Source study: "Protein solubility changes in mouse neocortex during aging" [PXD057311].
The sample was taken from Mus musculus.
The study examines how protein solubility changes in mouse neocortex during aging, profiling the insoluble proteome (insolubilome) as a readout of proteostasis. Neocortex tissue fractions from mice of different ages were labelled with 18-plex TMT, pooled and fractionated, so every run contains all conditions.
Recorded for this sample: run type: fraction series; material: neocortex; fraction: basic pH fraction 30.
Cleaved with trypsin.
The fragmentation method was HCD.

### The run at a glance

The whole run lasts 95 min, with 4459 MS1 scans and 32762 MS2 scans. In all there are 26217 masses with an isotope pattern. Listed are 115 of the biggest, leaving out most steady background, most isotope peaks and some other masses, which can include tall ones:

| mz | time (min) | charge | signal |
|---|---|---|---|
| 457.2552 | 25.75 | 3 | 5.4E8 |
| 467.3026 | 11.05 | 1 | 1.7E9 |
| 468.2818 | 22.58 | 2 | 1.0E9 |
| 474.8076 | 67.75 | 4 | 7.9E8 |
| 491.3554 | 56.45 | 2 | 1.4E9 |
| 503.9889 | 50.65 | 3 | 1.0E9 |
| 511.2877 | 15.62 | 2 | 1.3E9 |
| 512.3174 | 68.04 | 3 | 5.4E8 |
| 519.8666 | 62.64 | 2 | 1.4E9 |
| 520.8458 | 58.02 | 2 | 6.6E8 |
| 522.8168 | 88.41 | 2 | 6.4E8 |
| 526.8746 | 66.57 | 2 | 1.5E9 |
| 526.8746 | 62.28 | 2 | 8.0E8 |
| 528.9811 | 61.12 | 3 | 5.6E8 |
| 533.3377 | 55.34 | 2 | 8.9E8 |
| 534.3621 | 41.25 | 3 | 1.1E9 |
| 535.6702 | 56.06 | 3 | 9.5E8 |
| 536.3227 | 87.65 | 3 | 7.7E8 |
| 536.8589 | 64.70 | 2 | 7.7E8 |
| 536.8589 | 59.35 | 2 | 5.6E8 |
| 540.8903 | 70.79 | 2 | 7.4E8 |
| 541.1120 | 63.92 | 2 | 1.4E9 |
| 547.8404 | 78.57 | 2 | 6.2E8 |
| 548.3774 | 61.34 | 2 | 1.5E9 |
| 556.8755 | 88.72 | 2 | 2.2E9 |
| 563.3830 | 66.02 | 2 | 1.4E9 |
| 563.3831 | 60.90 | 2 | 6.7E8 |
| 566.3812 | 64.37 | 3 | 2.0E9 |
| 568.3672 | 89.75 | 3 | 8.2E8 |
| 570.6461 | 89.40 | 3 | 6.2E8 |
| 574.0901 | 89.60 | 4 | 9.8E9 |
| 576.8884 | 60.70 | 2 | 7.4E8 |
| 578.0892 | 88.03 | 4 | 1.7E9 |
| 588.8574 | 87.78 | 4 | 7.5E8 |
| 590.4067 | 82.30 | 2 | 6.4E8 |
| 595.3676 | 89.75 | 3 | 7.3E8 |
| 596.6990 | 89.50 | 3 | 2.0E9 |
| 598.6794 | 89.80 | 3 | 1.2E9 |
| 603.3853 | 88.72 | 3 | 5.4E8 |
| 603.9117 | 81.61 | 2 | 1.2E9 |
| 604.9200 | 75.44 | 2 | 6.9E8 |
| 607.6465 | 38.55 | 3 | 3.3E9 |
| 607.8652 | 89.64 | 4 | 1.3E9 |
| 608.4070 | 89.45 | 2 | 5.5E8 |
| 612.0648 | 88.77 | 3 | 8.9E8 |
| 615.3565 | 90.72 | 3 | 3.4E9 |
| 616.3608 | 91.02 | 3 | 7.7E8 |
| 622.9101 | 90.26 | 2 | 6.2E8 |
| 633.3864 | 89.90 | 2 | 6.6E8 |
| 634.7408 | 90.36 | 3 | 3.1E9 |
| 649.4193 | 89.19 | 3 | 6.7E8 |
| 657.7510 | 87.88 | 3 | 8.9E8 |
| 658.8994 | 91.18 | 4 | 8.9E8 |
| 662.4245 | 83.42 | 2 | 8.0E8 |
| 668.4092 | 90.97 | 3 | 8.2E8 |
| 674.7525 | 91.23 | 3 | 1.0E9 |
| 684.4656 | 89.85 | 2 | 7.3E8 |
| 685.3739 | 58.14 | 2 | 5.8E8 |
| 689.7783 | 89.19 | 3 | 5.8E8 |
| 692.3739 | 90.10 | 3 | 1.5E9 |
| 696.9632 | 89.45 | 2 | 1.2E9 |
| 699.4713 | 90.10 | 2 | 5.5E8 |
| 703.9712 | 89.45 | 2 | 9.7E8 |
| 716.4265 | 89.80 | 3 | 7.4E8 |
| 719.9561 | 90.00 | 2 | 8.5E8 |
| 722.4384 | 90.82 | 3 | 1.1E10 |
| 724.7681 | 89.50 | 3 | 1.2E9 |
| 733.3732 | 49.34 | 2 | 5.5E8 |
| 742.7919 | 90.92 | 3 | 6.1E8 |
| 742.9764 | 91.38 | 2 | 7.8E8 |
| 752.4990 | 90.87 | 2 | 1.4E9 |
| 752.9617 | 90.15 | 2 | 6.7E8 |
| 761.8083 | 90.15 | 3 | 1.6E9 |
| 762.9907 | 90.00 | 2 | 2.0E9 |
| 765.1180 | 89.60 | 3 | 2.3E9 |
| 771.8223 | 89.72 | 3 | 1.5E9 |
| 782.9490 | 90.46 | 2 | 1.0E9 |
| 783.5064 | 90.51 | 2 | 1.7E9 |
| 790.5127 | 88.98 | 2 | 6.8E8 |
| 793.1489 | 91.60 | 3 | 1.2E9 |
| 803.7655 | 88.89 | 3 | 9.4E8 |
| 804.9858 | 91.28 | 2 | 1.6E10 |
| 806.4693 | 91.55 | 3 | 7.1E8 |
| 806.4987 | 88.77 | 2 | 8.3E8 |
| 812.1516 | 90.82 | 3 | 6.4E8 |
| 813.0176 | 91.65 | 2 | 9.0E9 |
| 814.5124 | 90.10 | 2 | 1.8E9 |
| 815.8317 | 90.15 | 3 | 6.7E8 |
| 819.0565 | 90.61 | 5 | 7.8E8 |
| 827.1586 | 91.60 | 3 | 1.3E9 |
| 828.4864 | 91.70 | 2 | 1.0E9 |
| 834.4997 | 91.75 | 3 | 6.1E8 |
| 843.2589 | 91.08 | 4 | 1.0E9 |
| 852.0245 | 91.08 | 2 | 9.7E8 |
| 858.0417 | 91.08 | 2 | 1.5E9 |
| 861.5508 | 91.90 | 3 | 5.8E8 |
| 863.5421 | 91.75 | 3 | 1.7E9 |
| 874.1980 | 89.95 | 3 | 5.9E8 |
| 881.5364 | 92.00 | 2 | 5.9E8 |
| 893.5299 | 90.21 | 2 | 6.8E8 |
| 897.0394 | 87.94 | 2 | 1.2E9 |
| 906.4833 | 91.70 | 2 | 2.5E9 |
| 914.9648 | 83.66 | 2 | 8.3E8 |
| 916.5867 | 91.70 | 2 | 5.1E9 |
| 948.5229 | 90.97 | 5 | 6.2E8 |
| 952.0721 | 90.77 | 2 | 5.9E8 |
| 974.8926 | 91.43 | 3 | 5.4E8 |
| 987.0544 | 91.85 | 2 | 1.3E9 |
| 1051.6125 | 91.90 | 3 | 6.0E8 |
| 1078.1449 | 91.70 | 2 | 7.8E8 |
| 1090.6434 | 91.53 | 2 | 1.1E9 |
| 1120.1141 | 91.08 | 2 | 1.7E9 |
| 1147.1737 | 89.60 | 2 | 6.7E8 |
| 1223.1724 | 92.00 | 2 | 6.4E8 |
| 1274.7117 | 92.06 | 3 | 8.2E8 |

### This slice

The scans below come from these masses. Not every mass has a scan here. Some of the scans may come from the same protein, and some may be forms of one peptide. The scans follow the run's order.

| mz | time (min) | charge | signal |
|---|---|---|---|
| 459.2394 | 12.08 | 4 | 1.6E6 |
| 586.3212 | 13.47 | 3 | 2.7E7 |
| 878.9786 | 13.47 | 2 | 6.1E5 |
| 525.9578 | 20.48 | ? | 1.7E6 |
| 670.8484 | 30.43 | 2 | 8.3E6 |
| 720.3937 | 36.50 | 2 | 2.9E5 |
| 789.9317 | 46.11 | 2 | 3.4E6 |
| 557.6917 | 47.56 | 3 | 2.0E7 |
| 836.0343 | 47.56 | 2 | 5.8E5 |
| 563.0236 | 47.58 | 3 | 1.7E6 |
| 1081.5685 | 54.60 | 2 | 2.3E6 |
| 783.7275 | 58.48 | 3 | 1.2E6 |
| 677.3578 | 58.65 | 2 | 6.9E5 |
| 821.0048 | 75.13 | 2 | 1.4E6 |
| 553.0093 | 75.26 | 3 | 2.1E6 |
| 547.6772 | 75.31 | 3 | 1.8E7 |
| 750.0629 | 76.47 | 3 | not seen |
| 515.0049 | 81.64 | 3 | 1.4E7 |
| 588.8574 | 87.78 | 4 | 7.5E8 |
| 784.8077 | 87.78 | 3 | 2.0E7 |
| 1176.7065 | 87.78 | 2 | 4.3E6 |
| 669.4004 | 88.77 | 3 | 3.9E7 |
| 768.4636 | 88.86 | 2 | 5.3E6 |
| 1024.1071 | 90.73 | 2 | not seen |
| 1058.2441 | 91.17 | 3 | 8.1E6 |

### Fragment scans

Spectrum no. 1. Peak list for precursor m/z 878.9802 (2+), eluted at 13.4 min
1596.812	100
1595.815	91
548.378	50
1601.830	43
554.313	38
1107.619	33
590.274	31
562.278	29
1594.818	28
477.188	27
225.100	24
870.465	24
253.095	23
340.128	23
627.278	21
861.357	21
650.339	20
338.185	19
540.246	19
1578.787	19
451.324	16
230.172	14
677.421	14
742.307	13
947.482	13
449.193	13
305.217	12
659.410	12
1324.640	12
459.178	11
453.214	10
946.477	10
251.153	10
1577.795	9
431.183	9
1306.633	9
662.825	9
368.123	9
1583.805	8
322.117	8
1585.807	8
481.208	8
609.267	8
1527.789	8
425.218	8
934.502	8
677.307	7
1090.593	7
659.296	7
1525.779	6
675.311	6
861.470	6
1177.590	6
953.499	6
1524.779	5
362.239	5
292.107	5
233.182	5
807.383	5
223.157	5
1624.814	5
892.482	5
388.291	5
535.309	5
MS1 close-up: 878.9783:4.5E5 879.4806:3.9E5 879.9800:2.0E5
Rank 1: [+304.2071]-TEDQRNEEK[+304.2071]
Posterior probability: 99%
From: Guanine nucleotide-binding protein G(s) subunit alpha isoforms short (Gnas, P63094)
Peak annotations: 305.217 is intact tag, 451.324 is y1, 535.309 is b2, 554.313 is y6++, 650.339 is b3, 870.465 is p-NH3++, 934.502 is b5, 1090.593 is y6-NH3, 1107.619 is y6, 1177.590 is b7, 1306.633 is b8

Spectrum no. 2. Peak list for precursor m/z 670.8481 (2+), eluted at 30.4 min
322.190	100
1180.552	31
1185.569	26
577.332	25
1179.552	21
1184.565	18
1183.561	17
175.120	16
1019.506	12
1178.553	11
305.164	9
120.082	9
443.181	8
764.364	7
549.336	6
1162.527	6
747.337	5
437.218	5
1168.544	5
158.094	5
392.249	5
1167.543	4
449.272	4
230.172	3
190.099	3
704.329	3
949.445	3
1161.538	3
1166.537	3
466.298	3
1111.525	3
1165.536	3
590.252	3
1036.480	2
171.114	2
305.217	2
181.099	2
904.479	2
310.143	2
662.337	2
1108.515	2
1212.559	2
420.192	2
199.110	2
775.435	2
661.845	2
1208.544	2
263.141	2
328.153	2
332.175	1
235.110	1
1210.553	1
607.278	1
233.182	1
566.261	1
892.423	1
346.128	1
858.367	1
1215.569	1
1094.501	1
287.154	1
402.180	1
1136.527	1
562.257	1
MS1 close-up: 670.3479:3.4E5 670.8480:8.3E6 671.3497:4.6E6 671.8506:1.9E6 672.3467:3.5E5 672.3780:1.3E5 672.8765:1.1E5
Rank 1: [+304.2071]-SGQPTEDFR
Posterior probability: 99%
From: Junctophilin-3 (Jph3, Q9ET77)
Peak annotations: 120.082 is imm. F, 158.094 is y1-NH3, 171.114 is int. PT-CO, 175.120 is y1, 181.099 is int. PT-H2O, 199.110 is int. PT, 305.164 is y2-NH3, 305.217 is intact tag, 310.143 is int. PTE-H2O, 322.190 is y2, 328.153 is int. PTE, 346.128 is int. TED, 392.249 is b1, 420.192 is y3-NH3, 437.218 is y3, 443.181 is int. PTED, 449.272 is b2, 549.336 is a3, 566.261 is y4, 577.332 is b3, 590.252 is int. PTEDF, 661.845 is p-H2O++, 662.337 is p-NH3++, 747.337 is y6-NH3, 764.364 is y6, 775.435 is b5, 892.423 is y7, 904.479 is b6, 949.445 is y8, 1019.506 is b7

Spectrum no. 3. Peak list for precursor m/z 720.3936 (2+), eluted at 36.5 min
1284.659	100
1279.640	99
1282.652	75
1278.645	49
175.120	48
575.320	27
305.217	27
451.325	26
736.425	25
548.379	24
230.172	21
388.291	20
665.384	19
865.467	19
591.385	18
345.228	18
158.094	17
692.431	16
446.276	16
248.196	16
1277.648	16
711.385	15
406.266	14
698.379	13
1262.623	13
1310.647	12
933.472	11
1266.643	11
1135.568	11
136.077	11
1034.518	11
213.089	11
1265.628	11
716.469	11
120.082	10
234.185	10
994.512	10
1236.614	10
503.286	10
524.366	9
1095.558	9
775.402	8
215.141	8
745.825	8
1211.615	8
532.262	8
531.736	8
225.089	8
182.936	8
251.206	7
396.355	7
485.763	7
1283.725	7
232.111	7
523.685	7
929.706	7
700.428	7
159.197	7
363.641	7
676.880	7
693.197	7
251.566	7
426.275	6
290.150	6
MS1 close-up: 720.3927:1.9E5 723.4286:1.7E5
Rank 1: [+304.2071]-TTSAAEETIGR
Posterior probability: 99%
From: A-kinase anchor protein 9 (Akap9, Q70FJ1)
Peak annotations: 158.094 is y1-NH3, 175.120 is y1, 305.217 is intact tag, 345.228 is y3, 406.266 is b1, 446.276 is y4, 575.320 is y5, 665.384 is b4, 711.385 is p-H2O++, 736.425 is b5, 775.402 is y7, 865.467 is b6, 933.472 is y9, 994.512 is b7, 1034.518 is y10, 1095.558 is b8

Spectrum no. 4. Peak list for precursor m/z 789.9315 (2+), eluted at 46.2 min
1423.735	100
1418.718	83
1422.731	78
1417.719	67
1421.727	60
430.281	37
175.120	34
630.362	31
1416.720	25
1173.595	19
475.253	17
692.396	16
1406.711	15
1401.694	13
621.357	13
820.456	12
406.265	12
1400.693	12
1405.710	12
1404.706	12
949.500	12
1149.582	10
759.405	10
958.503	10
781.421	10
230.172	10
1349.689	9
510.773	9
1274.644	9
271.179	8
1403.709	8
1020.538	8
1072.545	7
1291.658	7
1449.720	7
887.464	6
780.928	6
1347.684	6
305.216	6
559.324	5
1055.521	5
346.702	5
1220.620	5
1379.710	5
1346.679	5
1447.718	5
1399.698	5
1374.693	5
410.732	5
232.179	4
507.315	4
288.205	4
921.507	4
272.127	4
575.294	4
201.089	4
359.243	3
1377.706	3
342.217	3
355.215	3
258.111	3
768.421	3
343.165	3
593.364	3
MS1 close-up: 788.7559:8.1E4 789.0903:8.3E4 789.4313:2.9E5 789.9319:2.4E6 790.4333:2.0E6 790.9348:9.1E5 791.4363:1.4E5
Rank 1: [+304.2071]-TTNAQEAEAAIR
Posterior probability: 99%
From: Synaptojanin-2 (Synj2, Q9D2G5)
Peak annotations: 175.120 is y1, 271.179 is y2-NH3, 272.127 is int. AEA, 288.205 is y2, 305.216 is intact tag, 342.217 is y3-NH3, 343.165 is int. AEAA, 359.243 is y3, 406.265 is b1, 430.281 is y4, 507.315 is b2, 559.324 is y5, 593.364 is a3, 621.357 is b3, 630.362 is y6, 692.396 is b4, 759.405 is y7, 780.928 is p-H2O++, 781.421 is p-NH3++, 820.456 is b5, 887.464 is y8, 921.507 is a6, 949.500 is b6, 958.503 is y9, 1020.538 is b7, 1055.521 is y10-NH3, 1072.545 is y10, 1149.582 is b8, 1173.595 is y11, 1220.620 is b9, 1291.658 is b10

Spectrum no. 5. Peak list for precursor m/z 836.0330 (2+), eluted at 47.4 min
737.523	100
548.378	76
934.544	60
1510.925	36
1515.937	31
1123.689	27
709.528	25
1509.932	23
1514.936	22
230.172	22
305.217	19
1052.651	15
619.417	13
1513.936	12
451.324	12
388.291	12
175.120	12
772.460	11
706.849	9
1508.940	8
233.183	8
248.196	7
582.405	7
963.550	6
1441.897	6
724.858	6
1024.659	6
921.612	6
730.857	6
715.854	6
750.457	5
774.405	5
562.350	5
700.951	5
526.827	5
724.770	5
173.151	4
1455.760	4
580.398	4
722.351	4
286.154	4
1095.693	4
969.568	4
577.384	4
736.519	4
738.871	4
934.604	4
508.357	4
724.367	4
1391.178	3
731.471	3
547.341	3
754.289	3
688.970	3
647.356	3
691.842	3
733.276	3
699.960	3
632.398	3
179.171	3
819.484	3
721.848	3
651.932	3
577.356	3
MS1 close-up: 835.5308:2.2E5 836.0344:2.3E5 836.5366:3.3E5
Rank 1: [+304.2071]-K[+304.2071]PSMAPK[+304.2071]
Posterior probability: 95%
From: NADH dehydrogenase [ubiquinone] 1 alpha subcomplex assembly factor 4 (Ndufaf4, Q9D1H6)
Peak annotations: 305.217 is intact tag, 451.324 is y1, 526.827 is b4++, 548.378 is y2, 562.350 is b5++, 619.417 is y3, 709.528 is a1, 737.523 is b1, 750.457 is y4, 819.484 is y5-H2O, 921.612 is b3, 934.544 is y6, 1024.659 is a4, 1052.651 is b4, 1095.693 is a5, 1123.689 is b5

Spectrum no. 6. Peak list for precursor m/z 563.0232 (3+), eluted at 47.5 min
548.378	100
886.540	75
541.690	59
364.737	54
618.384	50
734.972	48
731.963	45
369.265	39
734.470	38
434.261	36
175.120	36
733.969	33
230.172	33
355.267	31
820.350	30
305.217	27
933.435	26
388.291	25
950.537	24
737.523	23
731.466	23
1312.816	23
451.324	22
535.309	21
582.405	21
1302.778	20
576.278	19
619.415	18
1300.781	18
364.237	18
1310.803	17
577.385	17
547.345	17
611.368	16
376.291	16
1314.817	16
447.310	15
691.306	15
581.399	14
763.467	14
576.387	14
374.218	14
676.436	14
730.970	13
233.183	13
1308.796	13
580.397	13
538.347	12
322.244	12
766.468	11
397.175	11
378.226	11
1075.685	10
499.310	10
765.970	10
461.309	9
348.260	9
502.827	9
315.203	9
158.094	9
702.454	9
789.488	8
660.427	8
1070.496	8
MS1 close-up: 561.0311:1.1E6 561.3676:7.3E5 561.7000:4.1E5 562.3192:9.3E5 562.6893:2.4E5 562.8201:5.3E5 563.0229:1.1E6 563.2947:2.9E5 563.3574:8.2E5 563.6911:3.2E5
Relative to scan 5, this peptide measures about 16.00 Da heavier. The peaks in common include scan 5's b1, y1, y2 and y3. Shifted by that mass: that scan's y6 to 950.537.
Rank 1: [+304.2071]-K[+304.2071]PSM[+15.9949]APK[+304.2071]
Posterior probability: 99%
From: NADH dehydrogenase [ubiquinone] 1 alpha subcomplex assembly factor 4 (Ndufaf4, Q9D1H6)
Peak annotations: 305.217 is intact tag, 369.265 is b1++, 451.324 is y1, 461.309 is b3++, 541.690 is p-CH4SO+++, 548.378 is y2, 619.415 is y3, 702.454 is y4-CH4SO, 737.523 is b1, 789.488 is y5-CH4SO, 886.540 is y6-CH4SO, 950.537 is y6, 1075.685 is b5-CH4SO

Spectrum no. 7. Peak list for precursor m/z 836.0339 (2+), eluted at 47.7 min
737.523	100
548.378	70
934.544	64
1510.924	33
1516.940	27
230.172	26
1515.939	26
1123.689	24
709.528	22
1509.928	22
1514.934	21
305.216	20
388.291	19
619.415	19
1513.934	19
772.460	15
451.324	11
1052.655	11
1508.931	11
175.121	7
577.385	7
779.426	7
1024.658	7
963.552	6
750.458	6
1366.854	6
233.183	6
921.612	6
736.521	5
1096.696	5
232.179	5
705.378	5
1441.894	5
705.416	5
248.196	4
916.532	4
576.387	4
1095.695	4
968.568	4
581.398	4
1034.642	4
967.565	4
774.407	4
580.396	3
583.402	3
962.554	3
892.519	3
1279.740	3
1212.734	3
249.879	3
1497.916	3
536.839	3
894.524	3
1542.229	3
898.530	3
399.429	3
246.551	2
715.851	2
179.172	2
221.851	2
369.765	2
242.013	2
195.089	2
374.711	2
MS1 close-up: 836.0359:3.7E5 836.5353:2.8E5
The same precursor as scan 5 and at about the same time. The peaks in common include scan 5's b3, b4, b5, y1, y2, y3, y4 and y6.
Rank 1: [+304.2071]-K[+304.2071]PSMAPK[+304.2071]
Posterior probability: 99%
From: NADH dehydrogenase [ubiquinone] 1 alpha subcomplex assembly factor 4 (Ndufaf4, Q9D1H6)
Peak annotations: 305.216 is intact tag, 451.324 is y1, 548.378 is y2, 619.415 is y3, 709.528 is a1, 737.523 is b1, 750.458 is y4, 916.532 is y6-H2O, 921.612 is b3, 934.544 is y6, 1024.658 is a4, 1034.642 is b4-H2O, 1052.655 is b4, 1095.695 is a5, 1096.696 is a5 iso1, 1123.689 is b5

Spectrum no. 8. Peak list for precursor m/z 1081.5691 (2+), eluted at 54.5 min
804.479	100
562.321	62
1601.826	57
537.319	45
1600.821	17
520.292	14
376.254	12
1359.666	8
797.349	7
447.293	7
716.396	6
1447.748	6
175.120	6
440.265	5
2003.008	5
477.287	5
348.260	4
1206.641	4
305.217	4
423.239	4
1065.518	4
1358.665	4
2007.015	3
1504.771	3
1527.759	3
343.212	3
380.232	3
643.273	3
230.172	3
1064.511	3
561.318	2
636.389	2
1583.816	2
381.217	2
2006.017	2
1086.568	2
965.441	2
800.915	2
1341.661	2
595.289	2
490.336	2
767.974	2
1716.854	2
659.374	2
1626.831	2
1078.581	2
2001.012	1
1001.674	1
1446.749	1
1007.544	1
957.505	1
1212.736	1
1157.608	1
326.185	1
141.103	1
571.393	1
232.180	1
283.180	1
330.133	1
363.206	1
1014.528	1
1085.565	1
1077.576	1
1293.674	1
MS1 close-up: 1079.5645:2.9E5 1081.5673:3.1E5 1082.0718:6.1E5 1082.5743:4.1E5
Rank 1: [+304.2071]-AADPGPGSGAASDPAVPPPAR
Posterior probability: 99%
From: Protein phosphatase 1 regulatory subunit 12C (Ppp1r12c, Q3UMT1)
Peak annotations: 175.120 is y1, 305.217 is intact tag, 326.185 is y3-NH3, 343.212 is y3, 348.260 is a1, 363.206 is int. PPPA, 376.254 is b1, 423.239 is y4-NH3, 440.265 is y4, 447.293 is b2, 520.292 is y5-NH3, 537.319 is y5, 562.321 is b3, 636.389 is y6, 659.374 is b4, 716.396 is b5, 800.915 is y18++, 804.479 is y8, 957.505 is b8, 1014.528 is b9, 1077.576 is y11, 1078.581 is y11 iso1, 1085.565 is b10, 1358.665 is b13, 1446.749 is y16, 1600.821 is y18

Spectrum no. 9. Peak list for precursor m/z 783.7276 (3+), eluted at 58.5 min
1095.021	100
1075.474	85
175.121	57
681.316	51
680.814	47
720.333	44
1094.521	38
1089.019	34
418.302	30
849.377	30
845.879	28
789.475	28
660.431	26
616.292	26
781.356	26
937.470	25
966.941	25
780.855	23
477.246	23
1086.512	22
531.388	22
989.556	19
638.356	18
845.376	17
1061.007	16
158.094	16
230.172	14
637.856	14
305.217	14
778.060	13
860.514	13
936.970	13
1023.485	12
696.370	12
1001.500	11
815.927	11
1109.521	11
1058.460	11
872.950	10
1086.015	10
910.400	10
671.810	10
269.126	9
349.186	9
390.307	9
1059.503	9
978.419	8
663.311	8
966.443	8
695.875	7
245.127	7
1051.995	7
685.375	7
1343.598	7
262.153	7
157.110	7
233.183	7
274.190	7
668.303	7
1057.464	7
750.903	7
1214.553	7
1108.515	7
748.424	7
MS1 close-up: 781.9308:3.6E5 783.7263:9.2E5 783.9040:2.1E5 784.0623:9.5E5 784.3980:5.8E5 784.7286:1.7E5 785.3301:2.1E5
Rank 1: [+304.2071]-LLEEAEERPEEGGEQSSR
Posterior probability: 99%
From: A-kinase anchor protein 9 (Akap9, Q70FJ1)
Peak annotations: 157.110 is y1-H2O, 158.094 is y1-NH3, 175.121 is y1, 245.127 is y2-NH3, 262.153 is y2, 305.217 is intact tag, 349.186 is y3, 390.307 is a1, 418.302 is b1, 477.246 is y4, 531.388 is b2, 616.292 is y11++, 637.856 is b8++, 638.356 is b8++ iso1, 660.431 is b3, 663.311 is y6, 671.810 is y12-H2O++, 680.814 is y12++, 681.316 is y12++ iso1, 720.333 is y7, 750.903 is b10++, 778.060 is p-NH3+++, 780.855 is y14++, 781.356 is y14++ iso1, 789.475 is b4, 845.376 is y15++, 845.879 is y15++ iso1, 849.377 is y8, 860.514 is b5, 936.970 is b14++, 937.470 is b14++ iso1, 966.443 is y17++, 978.419 is y9, 989.556 is b6, 1057.464 is y10-H2O, 1075.474 is y10, 1214.553 is y11-NH3, 1343.598 is y12-NH3

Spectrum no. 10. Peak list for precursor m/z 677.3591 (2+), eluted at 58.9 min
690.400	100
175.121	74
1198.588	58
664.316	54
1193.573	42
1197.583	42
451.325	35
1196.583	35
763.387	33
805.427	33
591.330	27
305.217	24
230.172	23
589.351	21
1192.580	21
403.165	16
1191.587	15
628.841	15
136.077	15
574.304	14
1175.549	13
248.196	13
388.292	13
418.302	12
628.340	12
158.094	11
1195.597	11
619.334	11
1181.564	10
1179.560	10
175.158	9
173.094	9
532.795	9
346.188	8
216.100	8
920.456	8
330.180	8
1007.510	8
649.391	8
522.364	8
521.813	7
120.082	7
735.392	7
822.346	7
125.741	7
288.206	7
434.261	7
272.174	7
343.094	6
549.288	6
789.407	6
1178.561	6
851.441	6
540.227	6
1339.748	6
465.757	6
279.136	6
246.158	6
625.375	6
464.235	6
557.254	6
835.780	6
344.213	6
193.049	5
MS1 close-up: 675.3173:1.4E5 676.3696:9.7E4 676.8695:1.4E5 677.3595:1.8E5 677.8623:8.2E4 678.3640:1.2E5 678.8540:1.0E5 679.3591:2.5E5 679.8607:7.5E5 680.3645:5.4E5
Rank 1: [+304.2071]-EDDVPFTAR
Posterior probability: 99%
From: GATOR1 complex protein NPRL3 (Nprl3, Q8VIJ8)
Peak annotations: 120.082 is imm. F, 158.094 is y1-NH3, 175.121 is y1, 246.158 is y2, 305.217 is intact tag, 330.180 is y3-NH3, 434.261 is b1, 549.288 is b2, 574.304 is y5-NH3, 591.330 is y5, 664.316 is b3, 690.400 is y6, 735.392 is a4, 763.387 is b4, 805.427 is y7, 920.456 is y8, 1007.510 is b6

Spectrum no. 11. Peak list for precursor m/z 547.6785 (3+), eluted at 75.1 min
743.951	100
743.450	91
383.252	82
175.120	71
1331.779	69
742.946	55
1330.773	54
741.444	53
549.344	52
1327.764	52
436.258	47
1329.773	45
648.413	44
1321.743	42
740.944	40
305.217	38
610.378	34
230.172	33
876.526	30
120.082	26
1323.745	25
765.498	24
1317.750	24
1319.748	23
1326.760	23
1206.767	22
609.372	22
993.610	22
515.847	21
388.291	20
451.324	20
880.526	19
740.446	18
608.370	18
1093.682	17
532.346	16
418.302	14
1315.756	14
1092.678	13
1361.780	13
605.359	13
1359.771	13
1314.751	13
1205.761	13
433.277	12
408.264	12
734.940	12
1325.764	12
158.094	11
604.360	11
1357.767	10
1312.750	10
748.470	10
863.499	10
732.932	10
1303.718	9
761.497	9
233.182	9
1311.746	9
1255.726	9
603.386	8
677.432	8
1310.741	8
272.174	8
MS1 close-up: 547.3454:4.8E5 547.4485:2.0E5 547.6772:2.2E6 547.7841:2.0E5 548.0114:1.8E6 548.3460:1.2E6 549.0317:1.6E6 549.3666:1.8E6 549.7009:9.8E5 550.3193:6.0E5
Rank 1: [+304.2071]-MLVIDASK[+304.2071]R
Posterior probability: 99%
From: Mitogen-activated protein kinase 8 (Mapk8, Q91Y86)
Peak annotations: 158.094 is y1-NH3, 175.120 is y1, 305.217 is intact tag, 383.252 is y4++, 408.264 is a1, 436.258 is b1, 549.344 is b2, 603.386 is y8++, 648.413 is b3, 677.432 is y3-NH3, 748.470 is y4-NH3, 761.497 is b4, 765.498 is y4, 863.499 is y5-NH3, 876.526 is b5, 880.526 is y5, 993.610 is y6, 1092.678 is y7, 1093.682 is y7 iso1, 1205.761 is y8

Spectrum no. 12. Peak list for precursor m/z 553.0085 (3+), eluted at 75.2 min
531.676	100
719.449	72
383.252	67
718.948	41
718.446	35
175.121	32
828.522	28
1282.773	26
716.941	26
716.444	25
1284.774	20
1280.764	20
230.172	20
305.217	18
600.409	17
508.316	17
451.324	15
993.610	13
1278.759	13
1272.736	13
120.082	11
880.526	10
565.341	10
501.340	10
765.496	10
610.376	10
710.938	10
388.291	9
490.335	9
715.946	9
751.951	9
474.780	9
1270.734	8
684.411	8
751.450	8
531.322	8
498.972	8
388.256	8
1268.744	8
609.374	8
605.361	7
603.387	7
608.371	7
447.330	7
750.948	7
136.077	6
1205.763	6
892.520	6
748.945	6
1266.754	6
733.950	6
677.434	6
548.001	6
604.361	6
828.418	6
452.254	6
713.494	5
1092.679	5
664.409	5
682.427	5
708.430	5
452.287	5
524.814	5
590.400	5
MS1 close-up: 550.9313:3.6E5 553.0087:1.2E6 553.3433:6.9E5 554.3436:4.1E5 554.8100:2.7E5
Compared with scan 11, this peptide measures about 15.99 Da heavier. The peaks in common include that scan's y1, y4, y4++, y5, y6, y7, y8 and y8++. Shifted by that mass: that scan's b1 to 452.254, b2 to 565.341, b3 to 664.409, b5 to 892.520.
Rank 1: [+304.2071]-M[+15.9949]LVIDASK[+304.2071]R
Posterior probability: 99%
From: Mitogen-activated protein kinase 8 (Mapk8, Q91Y86)
Peak annotations: 175.121 is y1, 305.217 is intact tag, 383.252 is y4++, 452.254 is b1, 501.340 is b2-CH4SO, 531.676 is p-CH4SO+++, 565.341 is b2, 590.400 is y2-NH3, 600.409 is b3-CH4SO, 603.387 is y8++, 664.409 is b3, 677.434 is y3-NH3, 713.494 is b4-CH4SO, 765.496 is y4, 828.522 is b5-CH4SO, 880.526 is y5, 892.520 is b5, 993.610 is y6, 1092.679 is y7, 1205.763 is y8

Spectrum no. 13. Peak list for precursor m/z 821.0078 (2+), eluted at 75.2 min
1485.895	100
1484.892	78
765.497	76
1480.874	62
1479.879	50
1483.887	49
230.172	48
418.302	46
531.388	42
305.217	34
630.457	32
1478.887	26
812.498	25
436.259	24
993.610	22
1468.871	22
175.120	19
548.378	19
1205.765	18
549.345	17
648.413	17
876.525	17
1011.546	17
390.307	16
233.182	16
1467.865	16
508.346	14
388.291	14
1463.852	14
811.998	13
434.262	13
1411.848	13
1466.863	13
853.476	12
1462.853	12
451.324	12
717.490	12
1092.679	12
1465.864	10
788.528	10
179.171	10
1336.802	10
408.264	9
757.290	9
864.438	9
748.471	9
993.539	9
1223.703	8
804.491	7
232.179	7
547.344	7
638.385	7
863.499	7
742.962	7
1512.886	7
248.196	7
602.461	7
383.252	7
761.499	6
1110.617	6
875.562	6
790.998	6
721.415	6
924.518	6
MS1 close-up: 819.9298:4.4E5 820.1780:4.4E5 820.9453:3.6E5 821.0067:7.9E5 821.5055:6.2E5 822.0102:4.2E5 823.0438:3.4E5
Same neutral mass as scan 11, in a different charge state and at about the same time. Recurring here: that scan's b4, b5, y1, y4, y4++, y6, y7 and y8.
Rank 1: [+304.2071]-MLVIDASK[+304.2071]R
Posterior probability: 90%
From: Mitogen-activated protein kinase 8 (Mapk8, Q91Y86)
Peak annotations: 175.120 is y1, 305.217 is intact tag, 383.252 is y4++, 408.264 is a1, 436.259 is b1, 549.345 is b2, 648.413 is b3, 748.471 is y4-NH3, 761.499 is b4, 765.497 is y4, 812.498 is p-NH3++, 863.499 is y5-NH3, 876.525 is b5, 993.610 is y6, 1092.679 is y7, 1205.765 is y8

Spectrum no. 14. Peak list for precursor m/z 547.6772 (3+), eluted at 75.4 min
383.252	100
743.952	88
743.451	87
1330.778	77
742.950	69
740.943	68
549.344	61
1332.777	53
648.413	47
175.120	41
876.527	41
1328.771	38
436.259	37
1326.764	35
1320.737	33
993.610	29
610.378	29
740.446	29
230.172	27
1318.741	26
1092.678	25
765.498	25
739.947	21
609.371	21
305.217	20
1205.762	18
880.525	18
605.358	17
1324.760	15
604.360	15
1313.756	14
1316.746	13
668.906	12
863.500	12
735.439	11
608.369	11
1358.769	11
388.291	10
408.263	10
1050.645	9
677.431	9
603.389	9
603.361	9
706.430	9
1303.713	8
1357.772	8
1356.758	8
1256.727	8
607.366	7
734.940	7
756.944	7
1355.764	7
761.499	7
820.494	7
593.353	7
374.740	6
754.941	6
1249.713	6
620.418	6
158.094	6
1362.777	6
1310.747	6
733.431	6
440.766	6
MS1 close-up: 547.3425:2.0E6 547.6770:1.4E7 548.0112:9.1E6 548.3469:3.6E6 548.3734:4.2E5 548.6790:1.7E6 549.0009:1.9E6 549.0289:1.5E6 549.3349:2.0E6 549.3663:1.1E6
The same precursor as scan 11 and at about the same time. Shared peaks include that scan's y1, y4, y4++, y5, y6, y7, y8 and y8++.
Rank 1: [+304.2071]-MLVIDASK[+304.2071]R
Posterior probability: 99%
From: Mitogen-activated protein kinase 8 (Mapk8, Q91Y86)
Peak annotations: 158.094 is y1-NH3, 175.120 is y1, 305.217 is intact tag, 374.740 is y4-NH3++, 383.252 is y4++, 408.263 is a1, 436.259 is b1, 440.766 is y5++, 549.344 is b2, 603.389 is y8++, 620.418 is a3, 648.413 is b3, 677.431 is y3-NH3, 761.499 is b4, 765.498 is y4, 863.500 is y5-NH3, 876.527 is b5, 880.525 is y5, 993.610 is y6, 1092.678 is y7, 1205.762 is y8

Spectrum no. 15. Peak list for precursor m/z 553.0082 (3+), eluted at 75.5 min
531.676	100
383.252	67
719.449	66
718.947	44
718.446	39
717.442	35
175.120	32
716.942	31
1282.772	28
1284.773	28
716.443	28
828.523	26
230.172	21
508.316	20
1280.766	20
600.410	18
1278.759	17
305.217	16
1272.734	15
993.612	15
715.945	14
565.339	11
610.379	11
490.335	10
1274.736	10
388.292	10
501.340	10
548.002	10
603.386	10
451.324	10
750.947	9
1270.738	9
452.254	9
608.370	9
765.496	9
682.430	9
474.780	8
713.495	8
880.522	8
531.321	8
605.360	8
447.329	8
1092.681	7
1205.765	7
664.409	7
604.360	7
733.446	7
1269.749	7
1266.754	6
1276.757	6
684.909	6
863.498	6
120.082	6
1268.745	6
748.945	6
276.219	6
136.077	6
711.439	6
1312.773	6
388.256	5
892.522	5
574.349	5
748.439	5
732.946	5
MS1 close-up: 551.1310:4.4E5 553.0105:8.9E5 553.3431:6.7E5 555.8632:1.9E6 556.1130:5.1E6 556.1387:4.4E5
Same precursor as scan 12 and at about the same time. Recurring here: that scan's y1, y4, y4++, y5, y6, y7, y8 and y8++.
Rank 1: [+304.2071]-M[+15.9949]LVIDASK[+304.2071]R
Posterior probability: 99%
From: Mitogen-activated protein kinase 8 (Mapk8, Q91Y86)
Peak annotations: 175.120 is y1, 305.217 is intact tag, 383.252 is y4++, 452.254 is b1, 501.340 is b2-CH4SO, 531.676 is p-CH4SO+++, 565.339 is b2, 600.410 is b3-CH4SO, 603.386 is y8++, 664.409 is b3, 713.495 is b4-CH4SO, 732.946 is b8-H2O++, 733.446 is b8-NH3++, 765.496 is y4, 828.523 is b5-CH4SO, 863.498 is y5-NH3, 880.522 is y5, 892.522 is b5, 993.612 is y6, 1092.681 is y7, 1205.765 is y8

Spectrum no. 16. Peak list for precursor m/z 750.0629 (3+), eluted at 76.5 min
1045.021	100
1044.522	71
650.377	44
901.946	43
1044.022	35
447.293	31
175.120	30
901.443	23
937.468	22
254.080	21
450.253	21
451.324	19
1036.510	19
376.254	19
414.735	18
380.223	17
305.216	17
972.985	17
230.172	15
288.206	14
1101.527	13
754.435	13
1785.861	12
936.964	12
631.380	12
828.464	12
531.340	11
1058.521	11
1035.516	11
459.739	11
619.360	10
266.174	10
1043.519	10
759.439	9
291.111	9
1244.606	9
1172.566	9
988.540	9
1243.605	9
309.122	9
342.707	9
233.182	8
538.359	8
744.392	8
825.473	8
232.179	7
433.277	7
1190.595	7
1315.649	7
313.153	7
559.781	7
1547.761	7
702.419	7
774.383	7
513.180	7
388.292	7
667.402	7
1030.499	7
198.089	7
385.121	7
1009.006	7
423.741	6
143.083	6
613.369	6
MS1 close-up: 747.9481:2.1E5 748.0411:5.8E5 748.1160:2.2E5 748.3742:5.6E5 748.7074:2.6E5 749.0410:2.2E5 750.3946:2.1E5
Rank 1: [+304.2071]-AAPSAGSAAAAAEEEESRLR
Posterior probability: 99%
From: U3 small nucleolar RNA-associated protein 18 homolog (Utp18, Q5SSI6)
Peak annotations: 175.120 is y1, 266.174 is y4++, 288.206 is y2, 305.216 is intact tag, 313.153 is int. PSAG, 376.254 is b1, 447.293 is b2, 459.739 is y7++, 531.340 is y4, 559.781 is y9++, 613.369 is b4-H2O, 631.380 is b4, 702.419 is b5, 744.392 is p-NH3+++, 759.439 is b6, 828.464 is b7-H2O, 901.443 is y18++, 901.946 is y18++ iso1, 936.964 is y19++, 937.468 is y19++ iso1, 988.540 is b9, 1101.527 is y9-NH3, 1172.566 is y10-NH3, 1243.605 is y11-NH3, 1244.606 is y11-NH3 iso1

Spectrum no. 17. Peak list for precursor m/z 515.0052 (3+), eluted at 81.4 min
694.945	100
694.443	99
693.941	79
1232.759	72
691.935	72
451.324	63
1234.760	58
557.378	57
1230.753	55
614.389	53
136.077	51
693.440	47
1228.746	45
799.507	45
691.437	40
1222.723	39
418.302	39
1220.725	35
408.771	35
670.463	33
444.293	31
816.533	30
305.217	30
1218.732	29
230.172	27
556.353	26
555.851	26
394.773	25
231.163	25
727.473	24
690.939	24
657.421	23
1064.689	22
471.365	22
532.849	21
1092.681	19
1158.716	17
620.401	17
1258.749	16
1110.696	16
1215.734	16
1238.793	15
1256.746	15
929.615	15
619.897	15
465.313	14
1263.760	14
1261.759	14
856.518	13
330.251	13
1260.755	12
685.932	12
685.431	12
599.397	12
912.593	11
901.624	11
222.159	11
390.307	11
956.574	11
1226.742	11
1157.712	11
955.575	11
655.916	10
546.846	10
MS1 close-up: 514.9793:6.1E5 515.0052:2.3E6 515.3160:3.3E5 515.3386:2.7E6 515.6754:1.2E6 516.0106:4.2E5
Rank 1: [+304.2071]-RLIELYK[+304.2071]
Posterior probability: 99%
From: Transaldolase (Taldo1, Q93092)
Peak annotations: 136.077 is imm. Y, 231.163 is b1++, 305.217 is intact tag, 408.771 is b4++, 451.324 is y1, 465.313 is b5++, 546.846 is b6++, 557.378 is b2-NH3, 614.389 is y2, 670.463 is b3-NH3, 727.473 is y3, 799.507 is b4-NH3, 816.533 is b4, 856.518 is y4, 901.624 is a5, 912.593 is b5-NH3, 929.615 is b5, 1064.689 is a6, 1092.681 is b6

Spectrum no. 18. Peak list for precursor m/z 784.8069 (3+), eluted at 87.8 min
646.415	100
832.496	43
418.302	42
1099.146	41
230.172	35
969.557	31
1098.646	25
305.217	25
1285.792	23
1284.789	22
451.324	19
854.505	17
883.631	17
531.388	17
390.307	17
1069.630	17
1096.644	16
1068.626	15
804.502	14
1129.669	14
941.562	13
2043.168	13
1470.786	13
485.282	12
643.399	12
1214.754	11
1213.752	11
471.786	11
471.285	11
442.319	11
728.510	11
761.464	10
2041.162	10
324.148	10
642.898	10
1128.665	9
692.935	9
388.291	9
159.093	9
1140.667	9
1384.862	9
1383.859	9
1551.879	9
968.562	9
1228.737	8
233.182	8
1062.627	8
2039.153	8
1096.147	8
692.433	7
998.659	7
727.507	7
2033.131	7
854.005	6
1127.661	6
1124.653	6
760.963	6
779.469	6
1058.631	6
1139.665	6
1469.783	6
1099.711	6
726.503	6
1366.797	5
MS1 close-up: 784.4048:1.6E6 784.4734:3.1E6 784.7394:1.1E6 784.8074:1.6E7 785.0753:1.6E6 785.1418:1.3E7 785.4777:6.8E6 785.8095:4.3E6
Rank 1: [+304.2071]-ILDWHVANTDK[+304.2071]K[+304.2071]
Posterior probability: 99%
From: Transaldolase (Taldo1, Q93092)
Peak annotations: 159.093 is imm. W, 305.217 is intact tag, 324.148 is int. WH, 390.307 is a1, 418.302 is b1, 442.319 is y2++, 451.324 is y1, 485.282 is b5++, 531.388 is b2, 642.898 is y6++, 643.399 is y6++ iso1, 646.415 is b3, 692.433 is y7++, 692.935 is y7++ iso1, 760.963 is y8++, 761.464 is y8++ iso1, 804.502 is a4, 832.496 is b4, 854.005 is y9++, 883.631 is y2, 941.562 is a5, 969.557 is b5, 998.659 is y3, 1068.626 is b6, 1069.630 is b6 iso1, 1099.711 is y4, 1139.665 is b7, 1213.752 is y5, 1214.754 is y5 iso1, 1284.789 is y6, 1285.792 is y6 iso1, 1383.859 is y7, 1384.862 is y7 iso1, 1469.783 is b10

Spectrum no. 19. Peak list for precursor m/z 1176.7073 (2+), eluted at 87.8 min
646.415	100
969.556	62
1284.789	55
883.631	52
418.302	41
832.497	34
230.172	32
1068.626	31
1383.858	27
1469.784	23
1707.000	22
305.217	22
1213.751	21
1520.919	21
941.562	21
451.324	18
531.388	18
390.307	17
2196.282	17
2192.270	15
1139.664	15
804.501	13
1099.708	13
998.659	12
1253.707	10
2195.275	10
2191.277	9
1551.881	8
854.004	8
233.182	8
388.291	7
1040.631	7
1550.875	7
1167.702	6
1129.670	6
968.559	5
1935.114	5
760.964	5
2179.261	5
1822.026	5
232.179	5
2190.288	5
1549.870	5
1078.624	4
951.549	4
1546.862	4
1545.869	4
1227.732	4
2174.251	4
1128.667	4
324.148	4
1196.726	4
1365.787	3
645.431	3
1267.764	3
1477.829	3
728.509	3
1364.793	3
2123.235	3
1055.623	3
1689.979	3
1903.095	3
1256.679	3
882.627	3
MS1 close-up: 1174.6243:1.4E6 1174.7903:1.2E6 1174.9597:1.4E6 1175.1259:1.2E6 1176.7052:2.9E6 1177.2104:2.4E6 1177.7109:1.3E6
The same neutral mass as scan 18, in a different charge state and at about the same time. Recurring here: scan 18's y2, y3, y4, y5, y6, y7, y8++ and y9++.
Rank 1: [+304.2071]-ILDWHVANTDK[+304.2071]K[+304.2071]
Posterior probability: 99%
From: Transaldolase (Taldo1, Q93092)
Peak annotations: 305.217 is intact tag, 324.148 is int. WH, 390.307 is a1, 418.302 is b1, 451.324 is y1, 531.388 is b2, 646.415 is b3, 760.964 is y8++, 804.501 is a4, 832.497 is b4, 854.004 is y9++, 883.631 is y2, 941.562 is a5, 951.549 is b11++, 969.556 is b5, 998.659 is y3, 1040.631 is a6, 1068.626 is b6, 1099.708 is y4, 1139.664 is b7, 1167.702 is p-H2O++, 1196.726 is y5-NH3, 1213.751 is y5, 1253.707 is b8, 1267.764 is y6-NH3, 1284.789 is y6, 1383.858 is y7, 1469.784 is b10, 1520.919 is y8, 1689.979 is y9-NH3, 1707.000 is y9, 1822.026 is y10, 1935.114 is y11

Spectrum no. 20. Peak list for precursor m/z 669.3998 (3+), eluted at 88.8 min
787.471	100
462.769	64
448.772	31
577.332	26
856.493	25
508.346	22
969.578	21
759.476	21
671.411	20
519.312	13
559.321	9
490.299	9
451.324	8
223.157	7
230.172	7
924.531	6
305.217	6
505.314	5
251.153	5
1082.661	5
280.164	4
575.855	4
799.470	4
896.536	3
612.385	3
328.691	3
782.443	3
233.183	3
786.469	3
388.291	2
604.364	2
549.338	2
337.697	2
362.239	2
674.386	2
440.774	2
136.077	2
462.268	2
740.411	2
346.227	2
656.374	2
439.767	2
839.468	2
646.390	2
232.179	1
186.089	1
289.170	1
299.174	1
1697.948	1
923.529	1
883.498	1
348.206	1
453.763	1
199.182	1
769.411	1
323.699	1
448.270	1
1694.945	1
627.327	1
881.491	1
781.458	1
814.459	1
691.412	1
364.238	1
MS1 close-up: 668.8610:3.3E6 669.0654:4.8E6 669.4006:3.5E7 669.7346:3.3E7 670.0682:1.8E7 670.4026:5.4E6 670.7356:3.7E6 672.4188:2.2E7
Rank 1: [+304.2071]-GQSPLHILGQYGK[+304.2071]
Posterior probability: 99%
From: Rabankyrin-5 (Ankfy1, Q810B6)
Peak annotations: 136.077 is imm. Y, 186.089 is int. GQ, 223.157 is int. LH-CO, 251.153 is int. LH, 299.174 is int. LGQ, 305.217 is intact tag, 348.206 is int. PLH, 362.239 is b1, 364.238 is int. LHI, 451.324 is y1, 453.763 is b6-H2O++, 462.769 is b6++, 490.299 is b2, 508.346 is y2, 519.312 is b7++, 549.338 is a3, 559.321 is b3-H2O, 575.855 is b8++, 577.332 is b3, 604.364 is b9++, 646.390 is a4, 656.374 is b4-H2O, 671.411 is y3, 674.386 is b4, 759.476 is a5, 781.458 is y4-H2O, 782.443 is y4-NH3, 787.471 is b5, 799.470 is y4, 839.468 is y5-NH3, 856.493 is y5, 896.536 is a6, 924.531 is b6, 969.578 is y6, 1082.661 is y7

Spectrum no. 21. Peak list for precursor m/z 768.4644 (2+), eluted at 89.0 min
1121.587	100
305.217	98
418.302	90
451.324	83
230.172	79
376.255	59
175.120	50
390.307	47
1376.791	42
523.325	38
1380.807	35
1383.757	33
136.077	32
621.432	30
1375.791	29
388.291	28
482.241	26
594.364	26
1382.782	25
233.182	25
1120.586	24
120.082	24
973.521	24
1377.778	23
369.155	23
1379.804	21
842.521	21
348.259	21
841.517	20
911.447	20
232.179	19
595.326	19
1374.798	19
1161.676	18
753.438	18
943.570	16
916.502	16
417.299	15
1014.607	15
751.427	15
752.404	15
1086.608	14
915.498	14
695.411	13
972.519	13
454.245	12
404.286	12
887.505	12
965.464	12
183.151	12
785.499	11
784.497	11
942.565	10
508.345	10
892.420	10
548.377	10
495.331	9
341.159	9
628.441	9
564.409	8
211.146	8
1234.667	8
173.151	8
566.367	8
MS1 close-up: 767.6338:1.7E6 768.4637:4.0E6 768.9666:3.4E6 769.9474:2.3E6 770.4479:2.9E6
Rank 1: [+304.2071]-AFATGYGLK[+304.2071]
Posterior probability: 99%
From: Zinc finger protein 143 (Znf143, O70230) (or a close relative)
Peak annotations: 120.082 is imm. F, 136.077 is imm. Y, 305.217 is intact tag, 348.259 is a1, 376.255 is b1, 451.324 is y1, 495.331 is a2, 523.325 is b2, 564.409 is y2, 566.367 is a3, 594.364 is b3, 621.432 is y3, 695.411 is b4, 784.497 is y4, 841.517 is y5, 842.521 is y5 iso1, 887.505 is a6, 915.498 is b6, 916.502 is b6 iso1, 942.565 is y6, 972.519 is b7

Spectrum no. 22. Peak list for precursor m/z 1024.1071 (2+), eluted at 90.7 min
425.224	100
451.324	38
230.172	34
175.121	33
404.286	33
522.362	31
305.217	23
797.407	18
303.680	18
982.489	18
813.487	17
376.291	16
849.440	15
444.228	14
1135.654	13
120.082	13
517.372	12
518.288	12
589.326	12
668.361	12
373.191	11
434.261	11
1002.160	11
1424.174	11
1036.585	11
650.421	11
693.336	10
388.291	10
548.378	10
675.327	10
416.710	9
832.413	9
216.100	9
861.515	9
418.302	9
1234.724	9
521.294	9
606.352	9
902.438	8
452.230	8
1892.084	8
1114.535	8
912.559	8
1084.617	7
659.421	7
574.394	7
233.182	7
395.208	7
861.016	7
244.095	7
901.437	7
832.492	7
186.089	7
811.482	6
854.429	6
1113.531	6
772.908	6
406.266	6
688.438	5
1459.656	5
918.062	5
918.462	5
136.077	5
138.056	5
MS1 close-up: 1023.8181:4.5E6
Rank 1: [+304.2071]-VIGNGSFGVVYQAK[+304.2071]
Posterior probability: 99%
From: Glycogen synthase kinase-3 beta (Gsk3b, Q9WV60)
Peak annotations: 120.082 is imm. F, 136.077 is imm. Y, 305.217 is intact tag, 376.291 is a1, 404.286 is b1, 451.324 is y1, 517.372 is b2, 522.362 is y2, 574.394 is b3, 650.421 is y3, 688.438 is b4, 813.487 is y4, 832.492 is b6, 912.559 is y5, 1036.585 is b8, 1135.654 is b9, 1234.724 is b10

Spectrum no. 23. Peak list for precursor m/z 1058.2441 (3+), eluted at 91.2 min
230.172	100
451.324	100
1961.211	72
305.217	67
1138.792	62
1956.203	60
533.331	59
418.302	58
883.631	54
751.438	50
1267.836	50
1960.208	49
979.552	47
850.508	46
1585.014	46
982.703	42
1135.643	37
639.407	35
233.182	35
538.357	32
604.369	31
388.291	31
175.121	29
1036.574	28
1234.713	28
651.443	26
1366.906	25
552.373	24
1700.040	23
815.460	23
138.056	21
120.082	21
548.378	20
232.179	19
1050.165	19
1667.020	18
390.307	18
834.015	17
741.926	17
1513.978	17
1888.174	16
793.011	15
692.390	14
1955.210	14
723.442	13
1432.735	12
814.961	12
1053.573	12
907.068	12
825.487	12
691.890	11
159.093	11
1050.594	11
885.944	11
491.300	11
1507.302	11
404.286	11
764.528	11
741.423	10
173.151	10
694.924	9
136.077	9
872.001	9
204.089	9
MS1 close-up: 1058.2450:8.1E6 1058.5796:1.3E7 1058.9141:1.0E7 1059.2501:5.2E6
Rank 1: [+304.2071]-WSEGGK[+304.2071]EVFISGSFNNWSTK[+304.2071]
Posterior probability: 90%
From: 5'-AMP-activated protein kinase subunit beta-2 (Prkab2, Q6PAM0)
Peak annotations: 120.082 is imm. F, 159.093 is imm. W, 305.217 is intact tag, 451.324 is y1, 491.300 is b1, 552.373 is y2, 639.407 is y3, 691.890 is b7++, 692.390 is b7++ iso1, 741.423 is b8++, 741.926 is b8++ iso1, 814.961 is b9++, 815.460 is b9++ iso1, 825.487 is y4, 1053.573 is y6

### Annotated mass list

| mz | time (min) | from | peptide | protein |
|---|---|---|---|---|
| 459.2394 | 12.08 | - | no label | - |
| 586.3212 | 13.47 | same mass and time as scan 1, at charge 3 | [+304.2071]-TEDQRNEEK[+304.2071] | Gnas |
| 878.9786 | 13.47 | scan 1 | [+304.2071]-TEDQRNEEK[+304.2071] | Gnas |
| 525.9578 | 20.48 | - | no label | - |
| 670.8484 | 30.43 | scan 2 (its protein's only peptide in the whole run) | [+304.2071]-SGQPTEDFR | Jph3 (rests on one peptide) |
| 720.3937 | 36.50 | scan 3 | [+304.2071]-TTSAAEETIGR | Akap9 |
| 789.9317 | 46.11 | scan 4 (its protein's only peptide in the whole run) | [+304.2071]-TTNAQEAEAAIR | Synj2 (rests on one peptide) |
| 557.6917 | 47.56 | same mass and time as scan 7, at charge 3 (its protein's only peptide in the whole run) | [+304.2071]-K[+304.2071]PSMAPK[+304.2071] | Ndufaf4 (rests on one peptide) |
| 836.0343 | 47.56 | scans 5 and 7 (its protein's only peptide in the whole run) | [+304.2071]-K[+304.2071]PSMAPK[+304.2071] | Ndufaf4 (rests on one peptide) |
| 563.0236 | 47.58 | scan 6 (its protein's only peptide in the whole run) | [+304.2071]-K[+304.2071]PSM[+15.9949]APK[+304.2071] | Ndufaf4 (rests on one peptide) |
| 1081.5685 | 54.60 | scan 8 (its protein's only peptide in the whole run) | [+304.2071]-AADPGPGSGAASDPAVPPPAR | Ppp1r12c (rests on one peptide) |
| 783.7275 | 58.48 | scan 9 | [+304.2071]-LLEEAEERPEEGGEQSSR | Akap9 |
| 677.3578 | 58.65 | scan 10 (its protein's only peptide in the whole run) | [+304.2071]-EDDVPFTAR | Nprl3 (rests on one peptide) |
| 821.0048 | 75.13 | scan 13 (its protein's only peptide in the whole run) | [+304.2071]-MLVIDASK[+304.2071]R | Mapk8 (rests on one peptide) |
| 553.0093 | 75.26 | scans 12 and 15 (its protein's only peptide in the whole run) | [+304.2071]-M[+15.9949]LVIDASK[+304.2071]R | Mapk8 (rests on one peptide) |
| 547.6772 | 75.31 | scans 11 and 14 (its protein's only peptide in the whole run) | [+304.2071]-MLVIDASK[+304.2071]R | Mapk8 (rests on one peptide) |
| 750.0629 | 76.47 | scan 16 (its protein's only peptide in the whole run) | [+304.2071]-AAPSAGSAAAAAEEEESRLR | Utp18 (rests on one peptide) |
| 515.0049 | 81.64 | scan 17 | [+304.2071]-RLIELYK[+304.2071] | Taldo1 |
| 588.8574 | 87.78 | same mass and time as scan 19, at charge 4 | [+304.2071]-ILDWHVANTDK[+304.2071]K[+304.2071] | Taldo1 |
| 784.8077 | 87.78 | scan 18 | [+304.2071]-ILDWHVANTDK[+304.2071]K[+304.2071] | Taldo1 |
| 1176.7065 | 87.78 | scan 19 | [+304.2071]-ILDWHVANTDK[+304.2071]K[+304.2071] | Taldo1 |
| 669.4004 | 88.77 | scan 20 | [+304.2071]-GQSPLHILGQYGK[+304.2071] | Ankfy1 |
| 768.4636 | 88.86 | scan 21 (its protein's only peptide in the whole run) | [+304.2071]-AFATGYGLK[+304.2071] | Znf143 (or a close relative) (rests on one peptide) |
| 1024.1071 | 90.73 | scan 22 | [+304.2071]-VIGNGSFGVVYQAK[+304.2071] | Gsk3b |
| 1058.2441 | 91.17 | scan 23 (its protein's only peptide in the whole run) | [+304.2071]-WSEGGK[+304.2071]EVFISGSFNNWSTK[+304.2071] | Prkab2 (rests on one peptide) |

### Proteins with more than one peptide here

- Scans 3 and 9: 2 peptides of A-kinase anchor protein 9 (Akap9, Q70FJ1). These scans cover residues 1702-1712 and 2603-2620 of its 3797 residues.
- Scans 17, 18 and 19: 2 peptides of Transaldolase (Taldo1, Q93092). These scans cover residues 124-130 and 193-204 of its 337 residues.